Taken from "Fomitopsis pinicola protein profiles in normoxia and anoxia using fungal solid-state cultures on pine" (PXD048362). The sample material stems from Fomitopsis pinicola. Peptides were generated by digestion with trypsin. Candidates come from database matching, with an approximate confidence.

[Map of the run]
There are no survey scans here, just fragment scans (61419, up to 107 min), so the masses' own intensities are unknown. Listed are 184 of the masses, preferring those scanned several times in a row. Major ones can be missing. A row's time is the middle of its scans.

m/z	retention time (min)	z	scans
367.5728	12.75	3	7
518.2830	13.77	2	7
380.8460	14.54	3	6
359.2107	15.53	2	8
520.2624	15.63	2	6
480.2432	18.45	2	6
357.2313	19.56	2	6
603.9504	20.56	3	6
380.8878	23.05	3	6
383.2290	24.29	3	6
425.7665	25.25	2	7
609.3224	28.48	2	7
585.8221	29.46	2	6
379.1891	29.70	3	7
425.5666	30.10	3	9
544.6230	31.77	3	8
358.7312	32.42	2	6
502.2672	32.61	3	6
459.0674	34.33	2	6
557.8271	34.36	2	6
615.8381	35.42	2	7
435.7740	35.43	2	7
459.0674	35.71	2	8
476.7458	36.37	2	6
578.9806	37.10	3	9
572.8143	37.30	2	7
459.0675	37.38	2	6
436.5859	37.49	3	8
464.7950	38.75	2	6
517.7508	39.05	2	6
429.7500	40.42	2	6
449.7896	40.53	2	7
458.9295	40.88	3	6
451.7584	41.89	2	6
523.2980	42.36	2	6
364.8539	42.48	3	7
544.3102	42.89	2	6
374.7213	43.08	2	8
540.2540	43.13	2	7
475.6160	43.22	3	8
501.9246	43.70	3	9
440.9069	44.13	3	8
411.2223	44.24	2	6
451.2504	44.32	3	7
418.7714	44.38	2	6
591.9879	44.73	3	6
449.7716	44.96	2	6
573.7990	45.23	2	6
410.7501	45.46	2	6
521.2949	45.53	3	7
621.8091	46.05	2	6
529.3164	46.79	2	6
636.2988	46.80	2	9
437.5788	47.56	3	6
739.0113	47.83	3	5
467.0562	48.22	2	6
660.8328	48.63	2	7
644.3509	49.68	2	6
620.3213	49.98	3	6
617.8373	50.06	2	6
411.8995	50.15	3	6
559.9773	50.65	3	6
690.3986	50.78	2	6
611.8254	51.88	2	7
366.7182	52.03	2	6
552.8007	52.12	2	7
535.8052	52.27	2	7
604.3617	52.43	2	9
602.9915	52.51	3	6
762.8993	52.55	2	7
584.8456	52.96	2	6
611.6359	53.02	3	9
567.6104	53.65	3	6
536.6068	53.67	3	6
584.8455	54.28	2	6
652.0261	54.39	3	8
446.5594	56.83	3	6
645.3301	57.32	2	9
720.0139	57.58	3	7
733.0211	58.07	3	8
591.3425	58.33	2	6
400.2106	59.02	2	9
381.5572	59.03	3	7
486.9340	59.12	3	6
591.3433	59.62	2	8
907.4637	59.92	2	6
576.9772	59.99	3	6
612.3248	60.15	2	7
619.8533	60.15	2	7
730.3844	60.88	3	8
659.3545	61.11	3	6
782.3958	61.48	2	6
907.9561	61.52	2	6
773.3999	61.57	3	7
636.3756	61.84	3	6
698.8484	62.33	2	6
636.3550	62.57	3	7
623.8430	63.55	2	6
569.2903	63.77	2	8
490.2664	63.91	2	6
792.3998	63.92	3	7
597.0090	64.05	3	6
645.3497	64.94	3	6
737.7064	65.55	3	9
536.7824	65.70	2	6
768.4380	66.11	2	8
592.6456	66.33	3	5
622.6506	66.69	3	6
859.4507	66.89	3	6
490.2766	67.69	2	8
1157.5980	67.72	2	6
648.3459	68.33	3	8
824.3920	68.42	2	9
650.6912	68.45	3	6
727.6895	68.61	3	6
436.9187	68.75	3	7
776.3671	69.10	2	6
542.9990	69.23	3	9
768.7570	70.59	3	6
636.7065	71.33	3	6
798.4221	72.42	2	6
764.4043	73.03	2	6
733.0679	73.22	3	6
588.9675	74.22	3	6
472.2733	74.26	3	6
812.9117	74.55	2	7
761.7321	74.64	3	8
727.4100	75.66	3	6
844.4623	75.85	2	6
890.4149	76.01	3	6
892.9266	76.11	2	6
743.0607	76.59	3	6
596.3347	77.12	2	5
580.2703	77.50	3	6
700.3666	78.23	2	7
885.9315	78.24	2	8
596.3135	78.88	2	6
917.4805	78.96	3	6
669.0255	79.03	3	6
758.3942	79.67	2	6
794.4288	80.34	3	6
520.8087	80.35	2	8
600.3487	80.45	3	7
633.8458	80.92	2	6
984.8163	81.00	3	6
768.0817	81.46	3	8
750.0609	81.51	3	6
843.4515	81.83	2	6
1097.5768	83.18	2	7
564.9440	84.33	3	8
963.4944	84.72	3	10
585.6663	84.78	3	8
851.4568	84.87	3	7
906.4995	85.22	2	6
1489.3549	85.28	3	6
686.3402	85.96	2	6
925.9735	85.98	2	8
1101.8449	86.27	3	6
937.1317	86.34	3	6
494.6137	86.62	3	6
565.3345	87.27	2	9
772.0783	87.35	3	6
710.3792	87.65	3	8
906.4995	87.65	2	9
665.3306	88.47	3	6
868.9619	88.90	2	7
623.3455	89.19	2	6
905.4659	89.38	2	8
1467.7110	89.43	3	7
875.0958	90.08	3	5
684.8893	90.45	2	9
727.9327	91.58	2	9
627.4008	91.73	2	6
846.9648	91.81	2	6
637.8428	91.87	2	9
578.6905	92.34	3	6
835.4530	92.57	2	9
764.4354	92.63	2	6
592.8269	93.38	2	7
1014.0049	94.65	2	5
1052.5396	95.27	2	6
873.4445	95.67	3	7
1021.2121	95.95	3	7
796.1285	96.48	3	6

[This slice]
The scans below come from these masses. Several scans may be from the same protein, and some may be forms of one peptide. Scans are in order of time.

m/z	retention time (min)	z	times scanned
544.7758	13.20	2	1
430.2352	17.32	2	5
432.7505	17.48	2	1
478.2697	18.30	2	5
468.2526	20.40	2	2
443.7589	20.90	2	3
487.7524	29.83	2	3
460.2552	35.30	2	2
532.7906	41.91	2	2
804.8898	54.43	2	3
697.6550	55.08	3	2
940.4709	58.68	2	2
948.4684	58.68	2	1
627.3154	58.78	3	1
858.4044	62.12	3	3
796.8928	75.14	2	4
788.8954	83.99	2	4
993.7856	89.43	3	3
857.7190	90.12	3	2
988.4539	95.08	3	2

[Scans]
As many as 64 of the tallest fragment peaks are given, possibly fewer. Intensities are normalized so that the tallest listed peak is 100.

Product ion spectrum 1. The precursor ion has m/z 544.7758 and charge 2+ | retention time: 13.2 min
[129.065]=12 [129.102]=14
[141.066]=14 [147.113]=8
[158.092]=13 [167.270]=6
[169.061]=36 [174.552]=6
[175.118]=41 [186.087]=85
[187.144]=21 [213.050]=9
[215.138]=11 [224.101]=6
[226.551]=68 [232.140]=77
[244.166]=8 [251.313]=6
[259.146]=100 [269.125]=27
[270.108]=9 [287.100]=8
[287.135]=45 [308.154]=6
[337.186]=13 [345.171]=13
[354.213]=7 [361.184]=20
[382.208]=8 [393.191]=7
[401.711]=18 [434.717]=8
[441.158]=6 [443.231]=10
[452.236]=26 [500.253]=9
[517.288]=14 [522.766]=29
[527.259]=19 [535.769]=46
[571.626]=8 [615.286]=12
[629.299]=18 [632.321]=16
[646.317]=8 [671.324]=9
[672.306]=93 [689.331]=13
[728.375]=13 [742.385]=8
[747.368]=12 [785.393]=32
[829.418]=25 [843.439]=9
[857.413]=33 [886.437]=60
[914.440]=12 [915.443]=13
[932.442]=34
Assignments: 175.118 -> y1 +R | 232.140 -> y2 +G | 361.184 -> y3 +E | 517.288 -> y4 +R | 632.321 -> y5 +D | 689.331 -> y6 +G | 345.171 -> y6++ | 401.711 -> y7++ +I | 452.236 -> y8++ +T | 186.087 -> b2 +GQ | 287.135 -> b3 +T | 728.375 -> b7 | 857.413 -> b8 +E | 914.440 -> b9 +G | 500.253 -> y4-NH3 | 615.286 -> y5-NH3 | 671.324 -> y6-H2O | 672.306 -> y6-NH3 | 785.393 -> y7-NH3 | 886.437 -> y8-NH3 | 443.231 -> y8-H2O++ | 169.061 -> b2-NH3 | 269.125 -> b3-H2O | 270.108 -> b3-NH3 | 382.208 -> b4-H2O | 158.092 -> a2 | 829.418 -> a8 | 535.769 -> precursor-H2O++ | 187.144 -> TI-CO internal | 215.138 -> TI internal | 915.443 -> b9 isotope
Putative IDs:
1. GQTIGDREGR (very high)

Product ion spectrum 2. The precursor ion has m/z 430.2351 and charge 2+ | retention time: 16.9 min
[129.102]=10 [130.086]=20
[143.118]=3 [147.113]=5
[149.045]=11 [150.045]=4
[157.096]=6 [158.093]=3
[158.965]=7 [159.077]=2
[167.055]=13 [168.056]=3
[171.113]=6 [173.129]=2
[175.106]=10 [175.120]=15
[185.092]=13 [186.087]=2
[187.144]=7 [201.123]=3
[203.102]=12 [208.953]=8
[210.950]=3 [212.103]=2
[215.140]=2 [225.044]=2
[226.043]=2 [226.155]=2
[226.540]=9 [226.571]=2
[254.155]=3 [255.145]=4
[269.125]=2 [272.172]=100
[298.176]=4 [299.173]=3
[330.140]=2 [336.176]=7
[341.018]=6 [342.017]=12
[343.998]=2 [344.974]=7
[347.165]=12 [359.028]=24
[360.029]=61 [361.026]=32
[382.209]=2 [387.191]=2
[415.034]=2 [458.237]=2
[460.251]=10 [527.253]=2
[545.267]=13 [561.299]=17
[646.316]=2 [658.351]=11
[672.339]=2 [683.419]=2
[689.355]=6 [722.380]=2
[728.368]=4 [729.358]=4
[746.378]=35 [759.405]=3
Assignments: 175.120 -> y1 +R | 347.165 -> y3 +GD | 460.251 -> y4 +I | 561.299 -> y5 +T | 689.355 -> y6 +Q | 746.378 -> y7 +G | 171.113 -> b2 +IG | 299.173 -> b3 +Q | 158.093 -> y1-NH3 | 330.140 -> y3-NH3 | 672.339 -> y6-NH3 | 336.176 -> y6-H2O++ | 728.368 -> y7-H2O | 729.358 -> y7-NH3 | 382.209 -> b4-H2O | 143.118 -> a2
Putative IDs:
1. IGQTIGDR (moderate)
2. LGQTIGDR (very low)

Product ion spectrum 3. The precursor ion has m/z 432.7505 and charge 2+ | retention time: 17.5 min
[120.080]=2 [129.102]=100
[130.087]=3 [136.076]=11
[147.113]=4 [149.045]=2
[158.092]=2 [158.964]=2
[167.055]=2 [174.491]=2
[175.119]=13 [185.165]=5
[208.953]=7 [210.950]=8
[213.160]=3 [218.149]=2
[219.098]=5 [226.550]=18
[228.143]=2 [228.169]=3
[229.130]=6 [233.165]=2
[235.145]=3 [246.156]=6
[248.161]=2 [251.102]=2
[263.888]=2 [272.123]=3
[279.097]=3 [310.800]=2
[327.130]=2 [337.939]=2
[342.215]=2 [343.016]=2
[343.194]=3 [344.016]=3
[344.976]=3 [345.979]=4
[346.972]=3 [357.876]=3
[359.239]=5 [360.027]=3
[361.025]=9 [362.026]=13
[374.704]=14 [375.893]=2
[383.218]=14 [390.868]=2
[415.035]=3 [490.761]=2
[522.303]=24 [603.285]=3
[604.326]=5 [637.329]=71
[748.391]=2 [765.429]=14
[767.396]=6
Assignments: 175.119 -> y1 +R | 246.156 -> y2 +A | 359.239 -> y3 +L | 522.303 -> y4 +Y | 637.329 -> y5 +D | 765.429 -> y6 +K | 383.218 -> y6++ | 228.169 -> b2 +VK | 343.194 -> b3 +D | 158.092 -> y1-NH3 | 228.143 -> y2-H2O | 229.130 -> y2-NH3 | 342.215 -> y3-NH3 | 748.391 -> y6-NH3 | 374.704 -> y6-NH3++ | 251.102 -> DY-CO internal | 279.097 -> DY internal | 136.076 -> Y immonium
Putative IDs:
1. VKDYLAR (very high)

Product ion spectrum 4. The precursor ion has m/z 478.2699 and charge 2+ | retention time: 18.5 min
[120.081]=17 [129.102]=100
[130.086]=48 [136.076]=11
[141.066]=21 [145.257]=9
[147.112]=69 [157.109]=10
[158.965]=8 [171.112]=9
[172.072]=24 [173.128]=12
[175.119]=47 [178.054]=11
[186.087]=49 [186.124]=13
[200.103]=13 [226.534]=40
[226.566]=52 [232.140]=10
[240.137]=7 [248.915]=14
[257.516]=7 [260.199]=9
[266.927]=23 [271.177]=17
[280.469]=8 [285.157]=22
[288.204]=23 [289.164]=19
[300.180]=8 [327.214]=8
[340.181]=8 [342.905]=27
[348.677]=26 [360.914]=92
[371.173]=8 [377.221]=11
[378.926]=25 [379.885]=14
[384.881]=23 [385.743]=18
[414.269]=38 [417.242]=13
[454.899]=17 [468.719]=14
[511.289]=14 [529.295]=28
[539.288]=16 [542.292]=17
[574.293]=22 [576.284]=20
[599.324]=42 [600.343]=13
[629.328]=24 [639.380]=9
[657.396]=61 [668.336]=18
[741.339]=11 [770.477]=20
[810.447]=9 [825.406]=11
Assignments: 175.119 -> y1 +R | 288.204 -> y2 +L | 417.242 -> y3 +E | 629.328 -> y5 +PD | 171.112 -> b2 +LG | 327.214 -> b3 +R | 539.288 -> b5 +PD | 668.336 -> b6 +E | 157.109 -> y1-H2O | 271.177 -> y2-NH3 | 825.406 -> y7-NH3
Putative IDs:
1. LGRPDELR (low)
2. IGRPDELR (low)

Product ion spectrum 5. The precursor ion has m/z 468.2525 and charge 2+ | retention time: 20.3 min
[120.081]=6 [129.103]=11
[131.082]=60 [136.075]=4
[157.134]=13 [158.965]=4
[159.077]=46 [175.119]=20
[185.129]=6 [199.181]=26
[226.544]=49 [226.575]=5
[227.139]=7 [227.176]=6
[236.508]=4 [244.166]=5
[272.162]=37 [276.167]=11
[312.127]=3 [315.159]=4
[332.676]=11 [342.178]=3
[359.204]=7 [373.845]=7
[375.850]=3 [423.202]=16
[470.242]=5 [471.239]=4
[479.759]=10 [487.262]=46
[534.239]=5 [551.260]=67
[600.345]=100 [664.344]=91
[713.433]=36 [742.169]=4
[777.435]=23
Assignments: 175.119 -> y1 +R | 276.167 -> y2 +T | 423.202 -> y3 +M[+15.9949] | 551.260 -> y4 +Q | 664.344 -> y5 +L | 332.676 -> y5++ | 777.435 -> y6 +I | 159.077 -> b2 +SA | 272.162 -> b3 +I | 359.204 -> y3-CH4SO | 487.262 -> y4-CH4SO | 534.239 -> y4-NH3 | 600.345 -> y5-CH4SO | 713.433 -> y6-CH4SO | 131.082 -> a2 | 244.166 -> a3 | 157.134 -> AI-CO internal | 185.129 -> AI internal | 199.181 -> IL-CO internal | 227.176 -> IL internal
Putative IDs:
1. SAILQM[+15.9949]TR (very high)

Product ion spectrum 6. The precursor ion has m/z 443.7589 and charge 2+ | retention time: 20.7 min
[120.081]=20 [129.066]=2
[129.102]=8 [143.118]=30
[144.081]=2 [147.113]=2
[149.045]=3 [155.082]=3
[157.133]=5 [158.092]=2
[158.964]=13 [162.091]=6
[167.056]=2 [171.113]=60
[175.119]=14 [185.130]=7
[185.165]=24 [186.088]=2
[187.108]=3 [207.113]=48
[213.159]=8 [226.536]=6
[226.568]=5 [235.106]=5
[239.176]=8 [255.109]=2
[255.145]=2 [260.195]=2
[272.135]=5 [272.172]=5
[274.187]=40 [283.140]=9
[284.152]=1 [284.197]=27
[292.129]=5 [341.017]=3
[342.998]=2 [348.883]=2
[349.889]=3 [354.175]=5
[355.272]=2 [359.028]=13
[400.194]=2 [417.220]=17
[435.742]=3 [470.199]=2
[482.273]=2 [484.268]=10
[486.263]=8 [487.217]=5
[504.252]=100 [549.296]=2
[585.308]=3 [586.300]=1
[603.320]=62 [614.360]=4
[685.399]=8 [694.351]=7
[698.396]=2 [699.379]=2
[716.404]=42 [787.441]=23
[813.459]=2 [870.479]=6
Assignments: 175.119 -> y1 +R | 417.220 -> y4 +GAN | 504.252 -> y5 +S | 603.320 -> y6 +V | 716.404 -> y7 +L | 787.441 -> y8 +A | 171.113 -> b2 +VA | 284.197 -> b3 +L | 158.092 -> y1-NH3 | 272.135 -> y2-NH3 | 400.194 -> y4-NH3 | 585.308 -> y6-H2O | 698.396 -> y7-H2O | 699.379 -> y7-NH3 | 143.118 -> a2 | 129.066 -> GA internal | 157.133 -> AL-CO internal | 185.130 -> AL internal | 185.165 -> LV-CO internal | 186.088 -> AN internal | 187.108 -> VS internal | 213.159 -> LV internal
Putative IDs:
1. VALVSGANR (very high)
Looks chimeric with: SFGAPGQAKPDVR [z=3] - 235.106 -> b2 | 274.187 -> y2 | 292.129 -> b3 | 614.360 -> y5 | 685.399 -> y6 | 813.459 -> y7 | 870.479 -> y8

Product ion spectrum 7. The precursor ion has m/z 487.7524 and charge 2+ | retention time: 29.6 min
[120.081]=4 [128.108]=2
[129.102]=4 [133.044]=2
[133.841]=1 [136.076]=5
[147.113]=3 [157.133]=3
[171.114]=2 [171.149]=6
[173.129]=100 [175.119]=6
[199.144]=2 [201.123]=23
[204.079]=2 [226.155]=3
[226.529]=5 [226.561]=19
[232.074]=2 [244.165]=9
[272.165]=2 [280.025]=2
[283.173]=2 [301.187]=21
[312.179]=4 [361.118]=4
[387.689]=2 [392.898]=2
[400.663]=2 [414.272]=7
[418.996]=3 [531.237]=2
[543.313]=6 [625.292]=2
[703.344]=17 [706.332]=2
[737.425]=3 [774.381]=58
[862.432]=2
Assignments: 147.113 -> y1 +K | 244.165 -> y2 +P | 301.187 -> y3 +G | 414.272 -> y4 +L | 543.313 -> y5 +E | 703.344 -> y6 +C[+57.0215] | 774.381 -> y7 +A | 201.123 -> b2 +SL | 129.102 -> y1-H2O | 226.155 -> y2-H2O | 173.129 -> a2 | 171.114 -> LG internal | 204.079 -> AC[+57.0215]-CO internal | 232.074 -> AC[+57.0215] internal | 361.118 -> AC[+57.0215]E internal | 133.044 -> C(cam) immonium
Putative IDs:
1. SLAC[+57.0215]ELGPK (very high)

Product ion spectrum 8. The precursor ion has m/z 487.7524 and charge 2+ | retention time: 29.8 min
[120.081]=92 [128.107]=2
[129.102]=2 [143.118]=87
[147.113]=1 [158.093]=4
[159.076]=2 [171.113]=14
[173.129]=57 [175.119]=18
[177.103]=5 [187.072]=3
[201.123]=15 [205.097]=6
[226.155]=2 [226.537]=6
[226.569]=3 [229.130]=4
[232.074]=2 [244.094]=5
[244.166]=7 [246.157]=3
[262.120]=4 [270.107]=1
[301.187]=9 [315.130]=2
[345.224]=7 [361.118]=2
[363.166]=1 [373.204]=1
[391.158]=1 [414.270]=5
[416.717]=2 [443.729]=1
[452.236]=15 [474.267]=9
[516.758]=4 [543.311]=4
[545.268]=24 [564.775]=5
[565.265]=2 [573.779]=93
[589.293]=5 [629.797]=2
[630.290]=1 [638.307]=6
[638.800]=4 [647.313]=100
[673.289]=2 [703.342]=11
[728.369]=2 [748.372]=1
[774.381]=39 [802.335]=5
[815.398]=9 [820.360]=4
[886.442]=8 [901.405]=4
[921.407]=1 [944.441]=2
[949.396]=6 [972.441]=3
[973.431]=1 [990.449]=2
The same precursor as scan 7 and at about the same time. Recurring here: scan 7's b2, y1, y2, y3, y4, y5, y6 and y7.
Assignments: 147.113 -> y1 +K | 244.166 -> y2 +P | 301.187 -> y3 +G | 414.270 -> y4 +L | 543.311 -> y5 +E | 703.342 -> y6 +C[+57.0215] | 774.381 -> y7 +A | 201.123 -> b2 +SL | 129.102 -> y1-H2O | 226.155 -> y2-H2O | 173.129 -> a2
Putative IDs:
1. SLAC[+57.0215]ELGPK (very high)

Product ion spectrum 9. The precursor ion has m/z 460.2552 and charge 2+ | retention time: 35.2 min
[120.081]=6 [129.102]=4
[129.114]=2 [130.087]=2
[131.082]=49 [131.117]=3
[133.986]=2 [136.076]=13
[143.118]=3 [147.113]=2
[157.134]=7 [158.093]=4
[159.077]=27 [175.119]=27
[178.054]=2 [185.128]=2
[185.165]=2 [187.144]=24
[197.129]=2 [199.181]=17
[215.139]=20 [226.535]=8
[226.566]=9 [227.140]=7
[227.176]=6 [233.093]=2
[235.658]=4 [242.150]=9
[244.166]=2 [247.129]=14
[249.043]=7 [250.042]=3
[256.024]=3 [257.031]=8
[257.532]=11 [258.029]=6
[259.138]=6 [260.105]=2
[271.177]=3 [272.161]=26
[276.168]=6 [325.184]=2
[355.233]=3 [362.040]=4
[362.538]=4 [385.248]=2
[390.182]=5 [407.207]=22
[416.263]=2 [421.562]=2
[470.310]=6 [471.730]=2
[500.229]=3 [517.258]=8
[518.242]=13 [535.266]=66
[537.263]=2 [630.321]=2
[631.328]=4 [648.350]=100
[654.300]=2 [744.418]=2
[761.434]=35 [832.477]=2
Against scan 5, this peptide measures about 15.99 Da lighter. The peaks in common include scan 5's b2, b3, y1 and y2. Moved by the same mass: that scan's y3 to 407.207, y4 to 535.266, y5 to 648.350, y6 to 761.434.
Assignments: 175.119 -> y1 +R | 276.168 -> y2 +T | 407.207 -> y3 +M | 535.266 -> y4 +Q | 648.350 -> y5 +L | 761.434 -> y6 +I | 832.477 -> y7 +A | 159.077 -> b2 +SA | 272.161 -> b3 +I | 385.248 -> b4 +L | 158.093 -> y1-NH3 | 259.138 -> y2-NH3 | 390.182 -> y3-NH3 | 517.258 -> y4-H2O | 518.242 -> y4-NH3 | 631.328 -> y5-NH3 | 131.082 -> a2 | 244.166 -> a3 | 157.134 -> AI-CO internal | 185.128 -> AI internal | 199.181 -> IL-CO internal | 227.176 -> IL internal | 242.150 -> LQ internal | 260.105 -> QM internal | 355.233 -> ILQ internal | 129.114 -> R immonium
Putative IDs:
1. SAILQMTR (very high)

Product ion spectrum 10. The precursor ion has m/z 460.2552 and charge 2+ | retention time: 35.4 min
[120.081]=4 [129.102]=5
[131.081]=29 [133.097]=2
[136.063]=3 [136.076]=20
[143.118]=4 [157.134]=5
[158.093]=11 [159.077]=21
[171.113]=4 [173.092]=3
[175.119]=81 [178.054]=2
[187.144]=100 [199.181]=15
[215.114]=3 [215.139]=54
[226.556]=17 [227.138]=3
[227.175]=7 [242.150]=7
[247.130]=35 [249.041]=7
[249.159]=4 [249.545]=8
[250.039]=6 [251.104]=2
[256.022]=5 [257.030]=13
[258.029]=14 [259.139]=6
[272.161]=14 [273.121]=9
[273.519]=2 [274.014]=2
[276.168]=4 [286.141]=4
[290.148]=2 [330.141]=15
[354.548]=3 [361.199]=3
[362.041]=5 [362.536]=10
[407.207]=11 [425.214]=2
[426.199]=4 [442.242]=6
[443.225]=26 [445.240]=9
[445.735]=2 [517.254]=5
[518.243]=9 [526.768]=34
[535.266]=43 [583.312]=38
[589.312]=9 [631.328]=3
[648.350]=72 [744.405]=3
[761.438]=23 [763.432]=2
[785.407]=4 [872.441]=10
Same precursor as scan 9 and at about the same time. Recurring here: that scan's b2, b3, y1, y2, y3, y4, y5 and y6.
Assignments: 175.119 -> y1 +R | 276.168 -> y2 +T | 407.207 -> y3 +M | 535.266 -> y4 +Q | 648.350 -> y5 +L | 761.438 -> y6 +I | 159.077 -> b2 +SA | 272.161 -> b3 +I | 158.093 -> y1-NH3 | 259.139 -> y2-NH3 | 517.254 -> y4-H2O | 518.243 -> y4-NH3 | 631.328 -> y5-NH3 | 744.405 -> y6-NH3 | 131.081 -> a2
Putative IDs:
1. SAILQMTR (very high)

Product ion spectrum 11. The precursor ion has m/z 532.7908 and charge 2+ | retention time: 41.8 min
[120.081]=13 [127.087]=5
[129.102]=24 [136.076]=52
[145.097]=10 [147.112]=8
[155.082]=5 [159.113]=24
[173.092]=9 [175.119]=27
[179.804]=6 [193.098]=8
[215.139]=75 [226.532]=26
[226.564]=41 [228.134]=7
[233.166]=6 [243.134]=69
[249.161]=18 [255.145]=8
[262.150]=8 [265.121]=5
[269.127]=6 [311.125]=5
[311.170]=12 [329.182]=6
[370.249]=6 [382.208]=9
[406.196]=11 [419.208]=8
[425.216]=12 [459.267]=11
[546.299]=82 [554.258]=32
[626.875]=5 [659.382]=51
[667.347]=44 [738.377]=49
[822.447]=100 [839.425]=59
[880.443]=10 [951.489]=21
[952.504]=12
Assignments: 175.119 -> y1 +R | 459.267 -> y4 +ANV | 546.299 -> y5 +S | 659.382 -> y6 +L | 822.447 -> y7 +Y | 951.489 -> y8 +E | 243.134 -> b2 +LE | 406.196 -> b3 +Y | 215.139 -> a2 | 136.076 -> Y immonium
Putative IDs:
1. LEYLSANVR (very high)
Looks chimeric with: GGITALEYSR [z=2] - 228.134 -> b3 | 262.150 -> y2 | 329.182 -> b4 | 425.216 -> y3 | 554.258 -> y4 | 738.377 -> y6 | 839.425 -> y7 | 952.504 -> y8

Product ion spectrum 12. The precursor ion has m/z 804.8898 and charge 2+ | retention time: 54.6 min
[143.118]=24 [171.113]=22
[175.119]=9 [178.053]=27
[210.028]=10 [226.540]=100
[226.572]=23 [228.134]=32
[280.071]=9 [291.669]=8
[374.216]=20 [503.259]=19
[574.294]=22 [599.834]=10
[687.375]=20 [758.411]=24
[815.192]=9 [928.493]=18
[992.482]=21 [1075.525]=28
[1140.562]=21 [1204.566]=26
Assignments: 175.119 -> y1 +R | 374.216 -> y4 +AGA | 503.259 -> y5 +E | 574.294 -> y6 +A | 687.375 -> y7 +L | 758.411 -> y8 +A | 992.482 -> y10 +SM[+15.9949] | 171.113 -> b2 +GL | 228.134 -> b3 +G | 1075.525 -> y11-CH4SO | 1204.566 -> y12-CH4SO | 143.118 -> a2
Putative IDs:
1. GLGLEM[+15.9949]SM[+15.9949]ALAEAGAR (very high)

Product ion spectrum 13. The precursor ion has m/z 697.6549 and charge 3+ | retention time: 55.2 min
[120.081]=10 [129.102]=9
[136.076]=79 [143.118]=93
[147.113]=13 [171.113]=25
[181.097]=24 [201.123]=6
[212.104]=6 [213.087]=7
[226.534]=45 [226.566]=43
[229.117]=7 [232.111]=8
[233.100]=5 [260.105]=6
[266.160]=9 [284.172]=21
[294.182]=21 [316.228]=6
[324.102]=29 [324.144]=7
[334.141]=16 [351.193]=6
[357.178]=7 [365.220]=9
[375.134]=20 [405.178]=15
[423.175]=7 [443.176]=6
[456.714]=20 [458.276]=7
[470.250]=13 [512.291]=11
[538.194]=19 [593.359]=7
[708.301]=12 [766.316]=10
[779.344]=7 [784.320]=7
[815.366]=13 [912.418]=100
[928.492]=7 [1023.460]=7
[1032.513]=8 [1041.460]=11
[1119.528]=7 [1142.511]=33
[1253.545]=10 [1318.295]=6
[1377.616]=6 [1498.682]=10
Assignments: 147.113 -> y1 +K | 284.172 -> y2 +H | 470.250 -> y3 +W | 815.366 -> y6 +SEE | 912.418 -> y7 +P | 456.714 -> y7++ | 1041.460 -> y8 +E | 1142.511 -> y9 +T | 1498.682 -> y12 +DLQ | 171.113 -> b2 +AV | 708.301 -> b6 | 129.102 -> y1-H2O | 266.160 -> y2-H2O | 1023.460 -> y8-H2O | 1253.545 -> y10-NH3 | 143.118 -> a2 | 201.123 -> DL-CO internal | 229.117 -> DL internal | 232.111 -> C[+57.0215]V-CO internal | 260.105 -> C[+57.0215]V internal | 324.102 -> YC[+57.0215] internal | 324.144 -> WH internal | 357.178 -> DLQ internal | 375.134 -> C[+57.0215]VD internal | 443.176 -> EPSE internal | 538.194 -> YC[+57.0215]VD internal | 766.316 -> PSEEWH internal | 136.076 -> Y immonium
Putative IDs:
1. AVYC[+57.0215]VDLQTEPSEEWHK (very high)

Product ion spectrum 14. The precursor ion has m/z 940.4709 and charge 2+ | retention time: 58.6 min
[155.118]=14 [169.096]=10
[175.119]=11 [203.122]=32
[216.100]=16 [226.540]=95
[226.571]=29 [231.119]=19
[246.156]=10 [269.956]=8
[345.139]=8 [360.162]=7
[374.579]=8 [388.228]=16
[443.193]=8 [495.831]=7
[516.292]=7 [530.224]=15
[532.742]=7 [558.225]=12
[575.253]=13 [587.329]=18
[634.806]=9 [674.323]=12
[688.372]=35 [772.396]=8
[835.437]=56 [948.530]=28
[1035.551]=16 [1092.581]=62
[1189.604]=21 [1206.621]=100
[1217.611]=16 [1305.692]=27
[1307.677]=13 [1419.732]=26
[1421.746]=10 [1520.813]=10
Assignments: 175.119 -> y1 +R | 246.156 -> y2 +A | 388.228 -> y4 +AA | 516.292 -> y5 +Q | 587.329 -> y6 +A | 688.372 -> y7 +T | 835.437 -> y8 +F | 948.530 -> y9 +L | 1035.551 -> y10 +S | 1092.581 -> y11 +G | 1206.621 -> y12 +N | 1305.692 -> y13 +V | 1419.732 -> y14 +N | 231.119 -> b2 +VM | 360.162 -> b3 +E | 575.253 -> b5 +TN | 674.323 -> b6 +V | 1189.604 -> y12-NH3 | 443.193 -> b4-H2O | 558.225 -> b5-NH3 | 203.122 -> a2 | 216.100 -> TN internal | 345.139 -> ETN internal
Putative IDs:
1. VMETNVNGSLFTAQAAAR (very high)

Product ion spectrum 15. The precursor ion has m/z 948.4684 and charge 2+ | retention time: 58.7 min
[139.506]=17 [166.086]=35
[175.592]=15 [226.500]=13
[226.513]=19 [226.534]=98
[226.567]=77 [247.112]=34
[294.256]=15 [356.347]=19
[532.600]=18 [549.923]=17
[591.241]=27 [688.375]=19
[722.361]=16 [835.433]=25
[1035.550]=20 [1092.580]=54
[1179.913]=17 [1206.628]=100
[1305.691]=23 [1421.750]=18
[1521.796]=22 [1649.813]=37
Relative to scan 14, the neutral mass is about 15.99 Da heavier. Shared peaks include scan 14's y7, y8, y10, y11, y12 and y13. Moved by the same mass: scan 14's b2 to 247.112, b5 to 591.241.
Assignments: 688.375 -> y7 | 835.433 -> y8 +F | 1035.550 -> y10 +SL | 1092.580 -> y11 +G | 1206.628 -> y12 +N | 1305.691 -> y13 +V | 1649.813 -> y16 +ETN | 247.112 -> b2 +VM[+15.9949] | 591.241 -> b5 +ETN
Putative IDs:
1. VM[+15.9949]ETNVNGSLFTAQAAAR (high)

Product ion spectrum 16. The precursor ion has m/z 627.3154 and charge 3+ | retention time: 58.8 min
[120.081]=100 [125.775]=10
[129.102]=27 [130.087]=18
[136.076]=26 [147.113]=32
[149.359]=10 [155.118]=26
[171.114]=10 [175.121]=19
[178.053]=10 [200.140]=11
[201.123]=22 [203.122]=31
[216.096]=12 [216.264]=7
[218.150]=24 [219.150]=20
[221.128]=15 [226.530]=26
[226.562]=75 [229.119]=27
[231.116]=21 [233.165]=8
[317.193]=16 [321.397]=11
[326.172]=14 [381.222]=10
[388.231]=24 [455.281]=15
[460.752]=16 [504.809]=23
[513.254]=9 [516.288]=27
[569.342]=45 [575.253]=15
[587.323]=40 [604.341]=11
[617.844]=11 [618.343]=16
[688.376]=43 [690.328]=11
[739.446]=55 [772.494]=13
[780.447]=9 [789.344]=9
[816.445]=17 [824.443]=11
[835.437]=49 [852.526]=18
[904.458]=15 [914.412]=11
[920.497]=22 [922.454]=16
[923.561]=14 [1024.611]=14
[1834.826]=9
The same neutral mass as scan 14, in a different charge state and at about the same time. Shared peaks include that scan's b2, b5, y1, y4, y5, y6, y7 and y8.
Assignments: 175.121 -> y1 +R | 317.193 -> y3 +AA | 388.231 -> y4 +A | 516.288 -> y5 +Q | 587.323 -> y6 +A | 688.376 -> y7 +T | 835.437 -> y8 +F | 231.116 -> b2 +VM | 575.253 -> b5 +ETN | 914.412 -> b9-H2O | 203.122 -> a2 | 120.081 -> F immonium
Putative IDs:
1. VMETNVNGSLFTAQAAAR (very high)
Looks chimeric with: VETALGLPVTPR [z=2] - 229.119 -> b2 | 569.342 -> y5 | 739.446 -> y7 | 852.526 -> y8 | 1024.611 -> y10

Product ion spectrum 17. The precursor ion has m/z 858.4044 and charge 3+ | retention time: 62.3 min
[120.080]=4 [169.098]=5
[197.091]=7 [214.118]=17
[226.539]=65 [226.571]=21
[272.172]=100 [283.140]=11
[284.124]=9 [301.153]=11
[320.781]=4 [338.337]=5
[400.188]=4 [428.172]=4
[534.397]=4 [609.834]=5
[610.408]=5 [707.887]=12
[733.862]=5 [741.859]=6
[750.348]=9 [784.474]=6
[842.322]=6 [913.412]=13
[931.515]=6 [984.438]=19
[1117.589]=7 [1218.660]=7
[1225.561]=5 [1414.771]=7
Assignments: 272.172 -> y2 +PR | 750.348 -> y6 | 913.412 -> y7 +Y | 984.438 -> y8 +A | 214.118 -> b2 +VN | 301.153 -> b3 +S | 197.091 -> b2-NH3 | 283.140 -> b3-H2O | 284.124 -> b3-NH3 | 120.080 -> F immonium
Putative IDs:
1. VNSLSPGHIYTTM[+15.9949]TAAYFDTDPR (high)

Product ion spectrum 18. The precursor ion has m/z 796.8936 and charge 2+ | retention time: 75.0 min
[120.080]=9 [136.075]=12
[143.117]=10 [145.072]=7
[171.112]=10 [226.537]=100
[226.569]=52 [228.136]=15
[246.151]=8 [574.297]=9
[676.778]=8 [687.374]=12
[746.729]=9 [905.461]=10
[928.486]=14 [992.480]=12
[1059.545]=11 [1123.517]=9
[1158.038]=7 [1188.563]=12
Compared with scan 12, this peptide measures about 15.99 Da lighter. Recurring here: that scan's b2, b3, y6, y7 and y10.
Assignments: 574.297 -> y6 | 687.374 -> y7 +L | 905.461 -> y9 +M[+15.9949]A | 992.480 -> y10 +S | 1123.517 -> y11 +M | 171.112 -> b2 +GL | 228.136 -> b3 +G | 928.486 -> y10-CH4SO | 1188.563 -> y12-CH4SO | 143.117 -> a2
Putative IDs:
1. GLGLEMSM[+15.9949]ALAEAGAR (high)

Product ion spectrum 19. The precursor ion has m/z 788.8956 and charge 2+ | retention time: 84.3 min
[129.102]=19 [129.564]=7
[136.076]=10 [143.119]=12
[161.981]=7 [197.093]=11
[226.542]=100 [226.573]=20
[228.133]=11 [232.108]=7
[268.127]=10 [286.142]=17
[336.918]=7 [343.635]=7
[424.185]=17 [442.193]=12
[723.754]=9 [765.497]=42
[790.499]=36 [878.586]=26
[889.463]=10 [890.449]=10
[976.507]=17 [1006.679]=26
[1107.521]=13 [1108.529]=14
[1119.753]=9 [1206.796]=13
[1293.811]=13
Relative to scan 18, this peptide measures about 16.00 Da lighter. The peaks in common include that scan's b3. Shifted by that mass: scan 18's y9 to 889.463, y10 to 976.507, y11 to 1107.521.
Assignments: 889.463 -> y9 | 976.507 -> y10 +S | 1107.521 -> y11 +M | 228.133 -> b3 +GLG | 143.119 -> a2 | 1108.529 -> y11 isotope
Putative IDs:
1. GLGLEMSMALAEAGAR (high)

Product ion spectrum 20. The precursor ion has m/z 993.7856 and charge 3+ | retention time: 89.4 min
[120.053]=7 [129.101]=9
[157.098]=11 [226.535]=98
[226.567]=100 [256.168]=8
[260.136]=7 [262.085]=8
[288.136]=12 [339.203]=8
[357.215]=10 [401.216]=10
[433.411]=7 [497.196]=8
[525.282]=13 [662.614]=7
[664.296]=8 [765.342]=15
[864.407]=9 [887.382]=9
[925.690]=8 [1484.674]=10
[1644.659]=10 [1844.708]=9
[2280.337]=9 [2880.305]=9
Assignments: 664.296 -> y6 | 765.342 -> y7 +T | 864.407 -> y8 +V | 1484.674 -> y14 | 1644.659 -> y15 +C[+57.0215] | 157.098 -> b2 +GV | 256.168 -> b3 +V | 357.215 -> b4 +T | 887.382 -> y16-H2O++ | 339.203 -> b4-H2O | 525.282 -> b5-H2O | 129.101 -> a2
Putative IDs:
1. GVVTWLASDASTFC[+57.0215]TGSDM[+15.9949]LVTGGHHAW (high)

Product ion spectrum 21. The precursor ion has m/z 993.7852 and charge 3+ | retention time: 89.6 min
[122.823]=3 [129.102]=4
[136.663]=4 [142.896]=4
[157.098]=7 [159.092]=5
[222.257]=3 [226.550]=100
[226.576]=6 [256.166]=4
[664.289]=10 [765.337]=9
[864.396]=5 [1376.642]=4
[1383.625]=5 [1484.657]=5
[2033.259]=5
The same precursor as scan 20 and at about the same time. The peaks in common include that scan's b2, b3, y6, y7, y8 and y14.
Assignments: 664.289 -> y6 | 765.337 -> y7 +T | 864.396 -> y8 +V | 1383.625 -> y13 | 1484.657 -> y14 +T | 157.098 -> b2 +GV | 256.166 -> b3 +V | 129.102 -> a2 | 159.092 -> W immonium
Putative IDs:
1. GVVTWLASDASTFC[+57.0215]TGSDM[+15.9949]LVTGGHHAW (high)

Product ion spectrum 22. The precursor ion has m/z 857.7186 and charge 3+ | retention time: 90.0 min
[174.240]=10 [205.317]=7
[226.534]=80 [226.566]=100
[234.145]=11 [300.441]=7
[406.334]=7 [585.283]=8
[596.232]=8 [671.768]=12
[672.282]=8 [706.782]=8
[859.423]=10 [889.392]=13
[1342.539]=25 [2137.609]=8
Assignments: 234.145 -> y2 +SK | 1342.539 -> y11 | 671.768 -> y11++ | 889.392 -> b9 | 672.282 -> b6-H2O
Putative IDs:
1. MDVC[+57.0215]IAAAGILNPDTDC[+57.0215]LEYDSK (low)

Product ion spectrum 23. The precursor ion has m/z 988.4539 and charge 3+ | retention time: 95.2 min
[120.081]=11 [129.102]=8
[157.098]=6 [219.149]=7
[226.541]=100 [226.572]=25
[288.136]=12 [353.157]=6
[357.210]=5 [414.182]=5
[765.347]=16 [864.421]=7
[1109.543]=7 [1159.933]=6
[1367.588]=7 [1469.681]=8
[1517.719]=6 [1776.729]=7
Compared with scan 20, the neutral mass is about 16.00 Da lighter. The peaks in common include scan 20's b2, b4, y7 and y8.
Assignments: 765.347 -> y7 | 864.421 -> y8 +V | 157.098 -> b2 +GV | 357.210 -> b4 +VT | 129.102 -> a2 | 353.157 -> TGGH internal | 120.081 -> F immonium
Putative IDs:
1. GVVTWLASDASTFC[+57.0215]TGSDMLVTGGHHAW (low)

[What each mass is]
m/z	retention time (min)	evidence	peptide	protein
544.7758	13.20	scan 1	GQTIGDREGR	NAD-binding protein (S8G6S7)
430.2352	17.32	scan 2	IGQTIGDR (I or L uncertain)	NAD-binding protein (S8G6S7)
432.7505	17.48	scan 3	VKDYLAR	NAD-binding protein (S8G6S7)
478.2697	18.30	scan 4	LGRPDELR (I or L uncertain)	NAD-binding protein (S8G6S7)
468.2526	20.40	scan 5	SAILQM[+15.9949]TR	NAD-binding protein (S8G6S7)
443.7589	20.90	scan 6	VALVSGANR	NAD-binding protein (S8G6S7)
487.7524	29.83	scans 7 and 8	SLAC[+57.0215]ELGPK	a variant or close relative of NAD-binding protein (S8G6S7)
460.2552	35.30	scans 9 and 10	SAILQMTR	NAD-binding protein (S8G6S7)
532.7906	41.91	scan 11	LEYLSANVR	NAD-binding protein (S8G6S7)
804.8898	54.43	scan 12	GLGLEM[+15.9949]SM[+15.9949]ALAEAGAR	NAD-binding protein (S8G6S7)
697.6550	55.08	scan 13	AVYC[+57.0215]VDLQTEPSEEWHK	NAD-binding protein (S8G6S7)
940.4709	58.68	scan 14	VMETNVNGSLFTAQAAAR	NAD-binding protein (S8G6S7)
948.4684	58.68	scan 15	VM[+15.9949]ETNVNGSLFTAQAAAR	NAD-binding protein (S8G6S7)
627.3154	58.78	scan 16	VMETNVNGSLFTAQAAAR	NAD-binding protein (S8G6S7)
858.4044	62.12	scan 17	VNSLSPGHIYTTM[+15.9949]TAAYFDTDPR	NAD-binding protein (S8G6S7)
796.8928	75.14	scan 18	GLGLEMSM[+15.9949]ALAEAGAR	NAD-binding protein (S8G6S7)
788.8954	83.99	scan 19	GLGLEMSMALAEAGAR	NAD-binding protein (S8G6S7)
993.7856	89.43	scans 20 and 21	GVVTWLASDASTFC[+57.0215]TGSDM[+15.9949]LVTGGHHAW	NAD-binding protein (S8G6S7)
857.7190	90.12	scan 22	MDVC[+57.0215]IAAAGILNPDTDC[+57.0215]LEYDSK (uncertain)	NAD-binding protein (S8G6S7), if the peptide is right
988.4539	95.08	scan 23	GVVTWLASDASTFC[+57.0215]TGSDMLVTGGHHAW (uncertain)	NAD-binding protein (S8G6S7), if the peptide is right

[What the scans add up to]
- Scans 1, 2, 3, 4, 5, 6, 7, 8, 9, 10, 11, 12, 13, 14, 15, 16, 17, 18, 19, 20 and 21: 13 peptides of NAD-binding protein (FOMPIDRAFT_134270, S8G6S7, Fomitopsis schrenkii) or of its close relatives. Scans 22 and 23 may belong here too.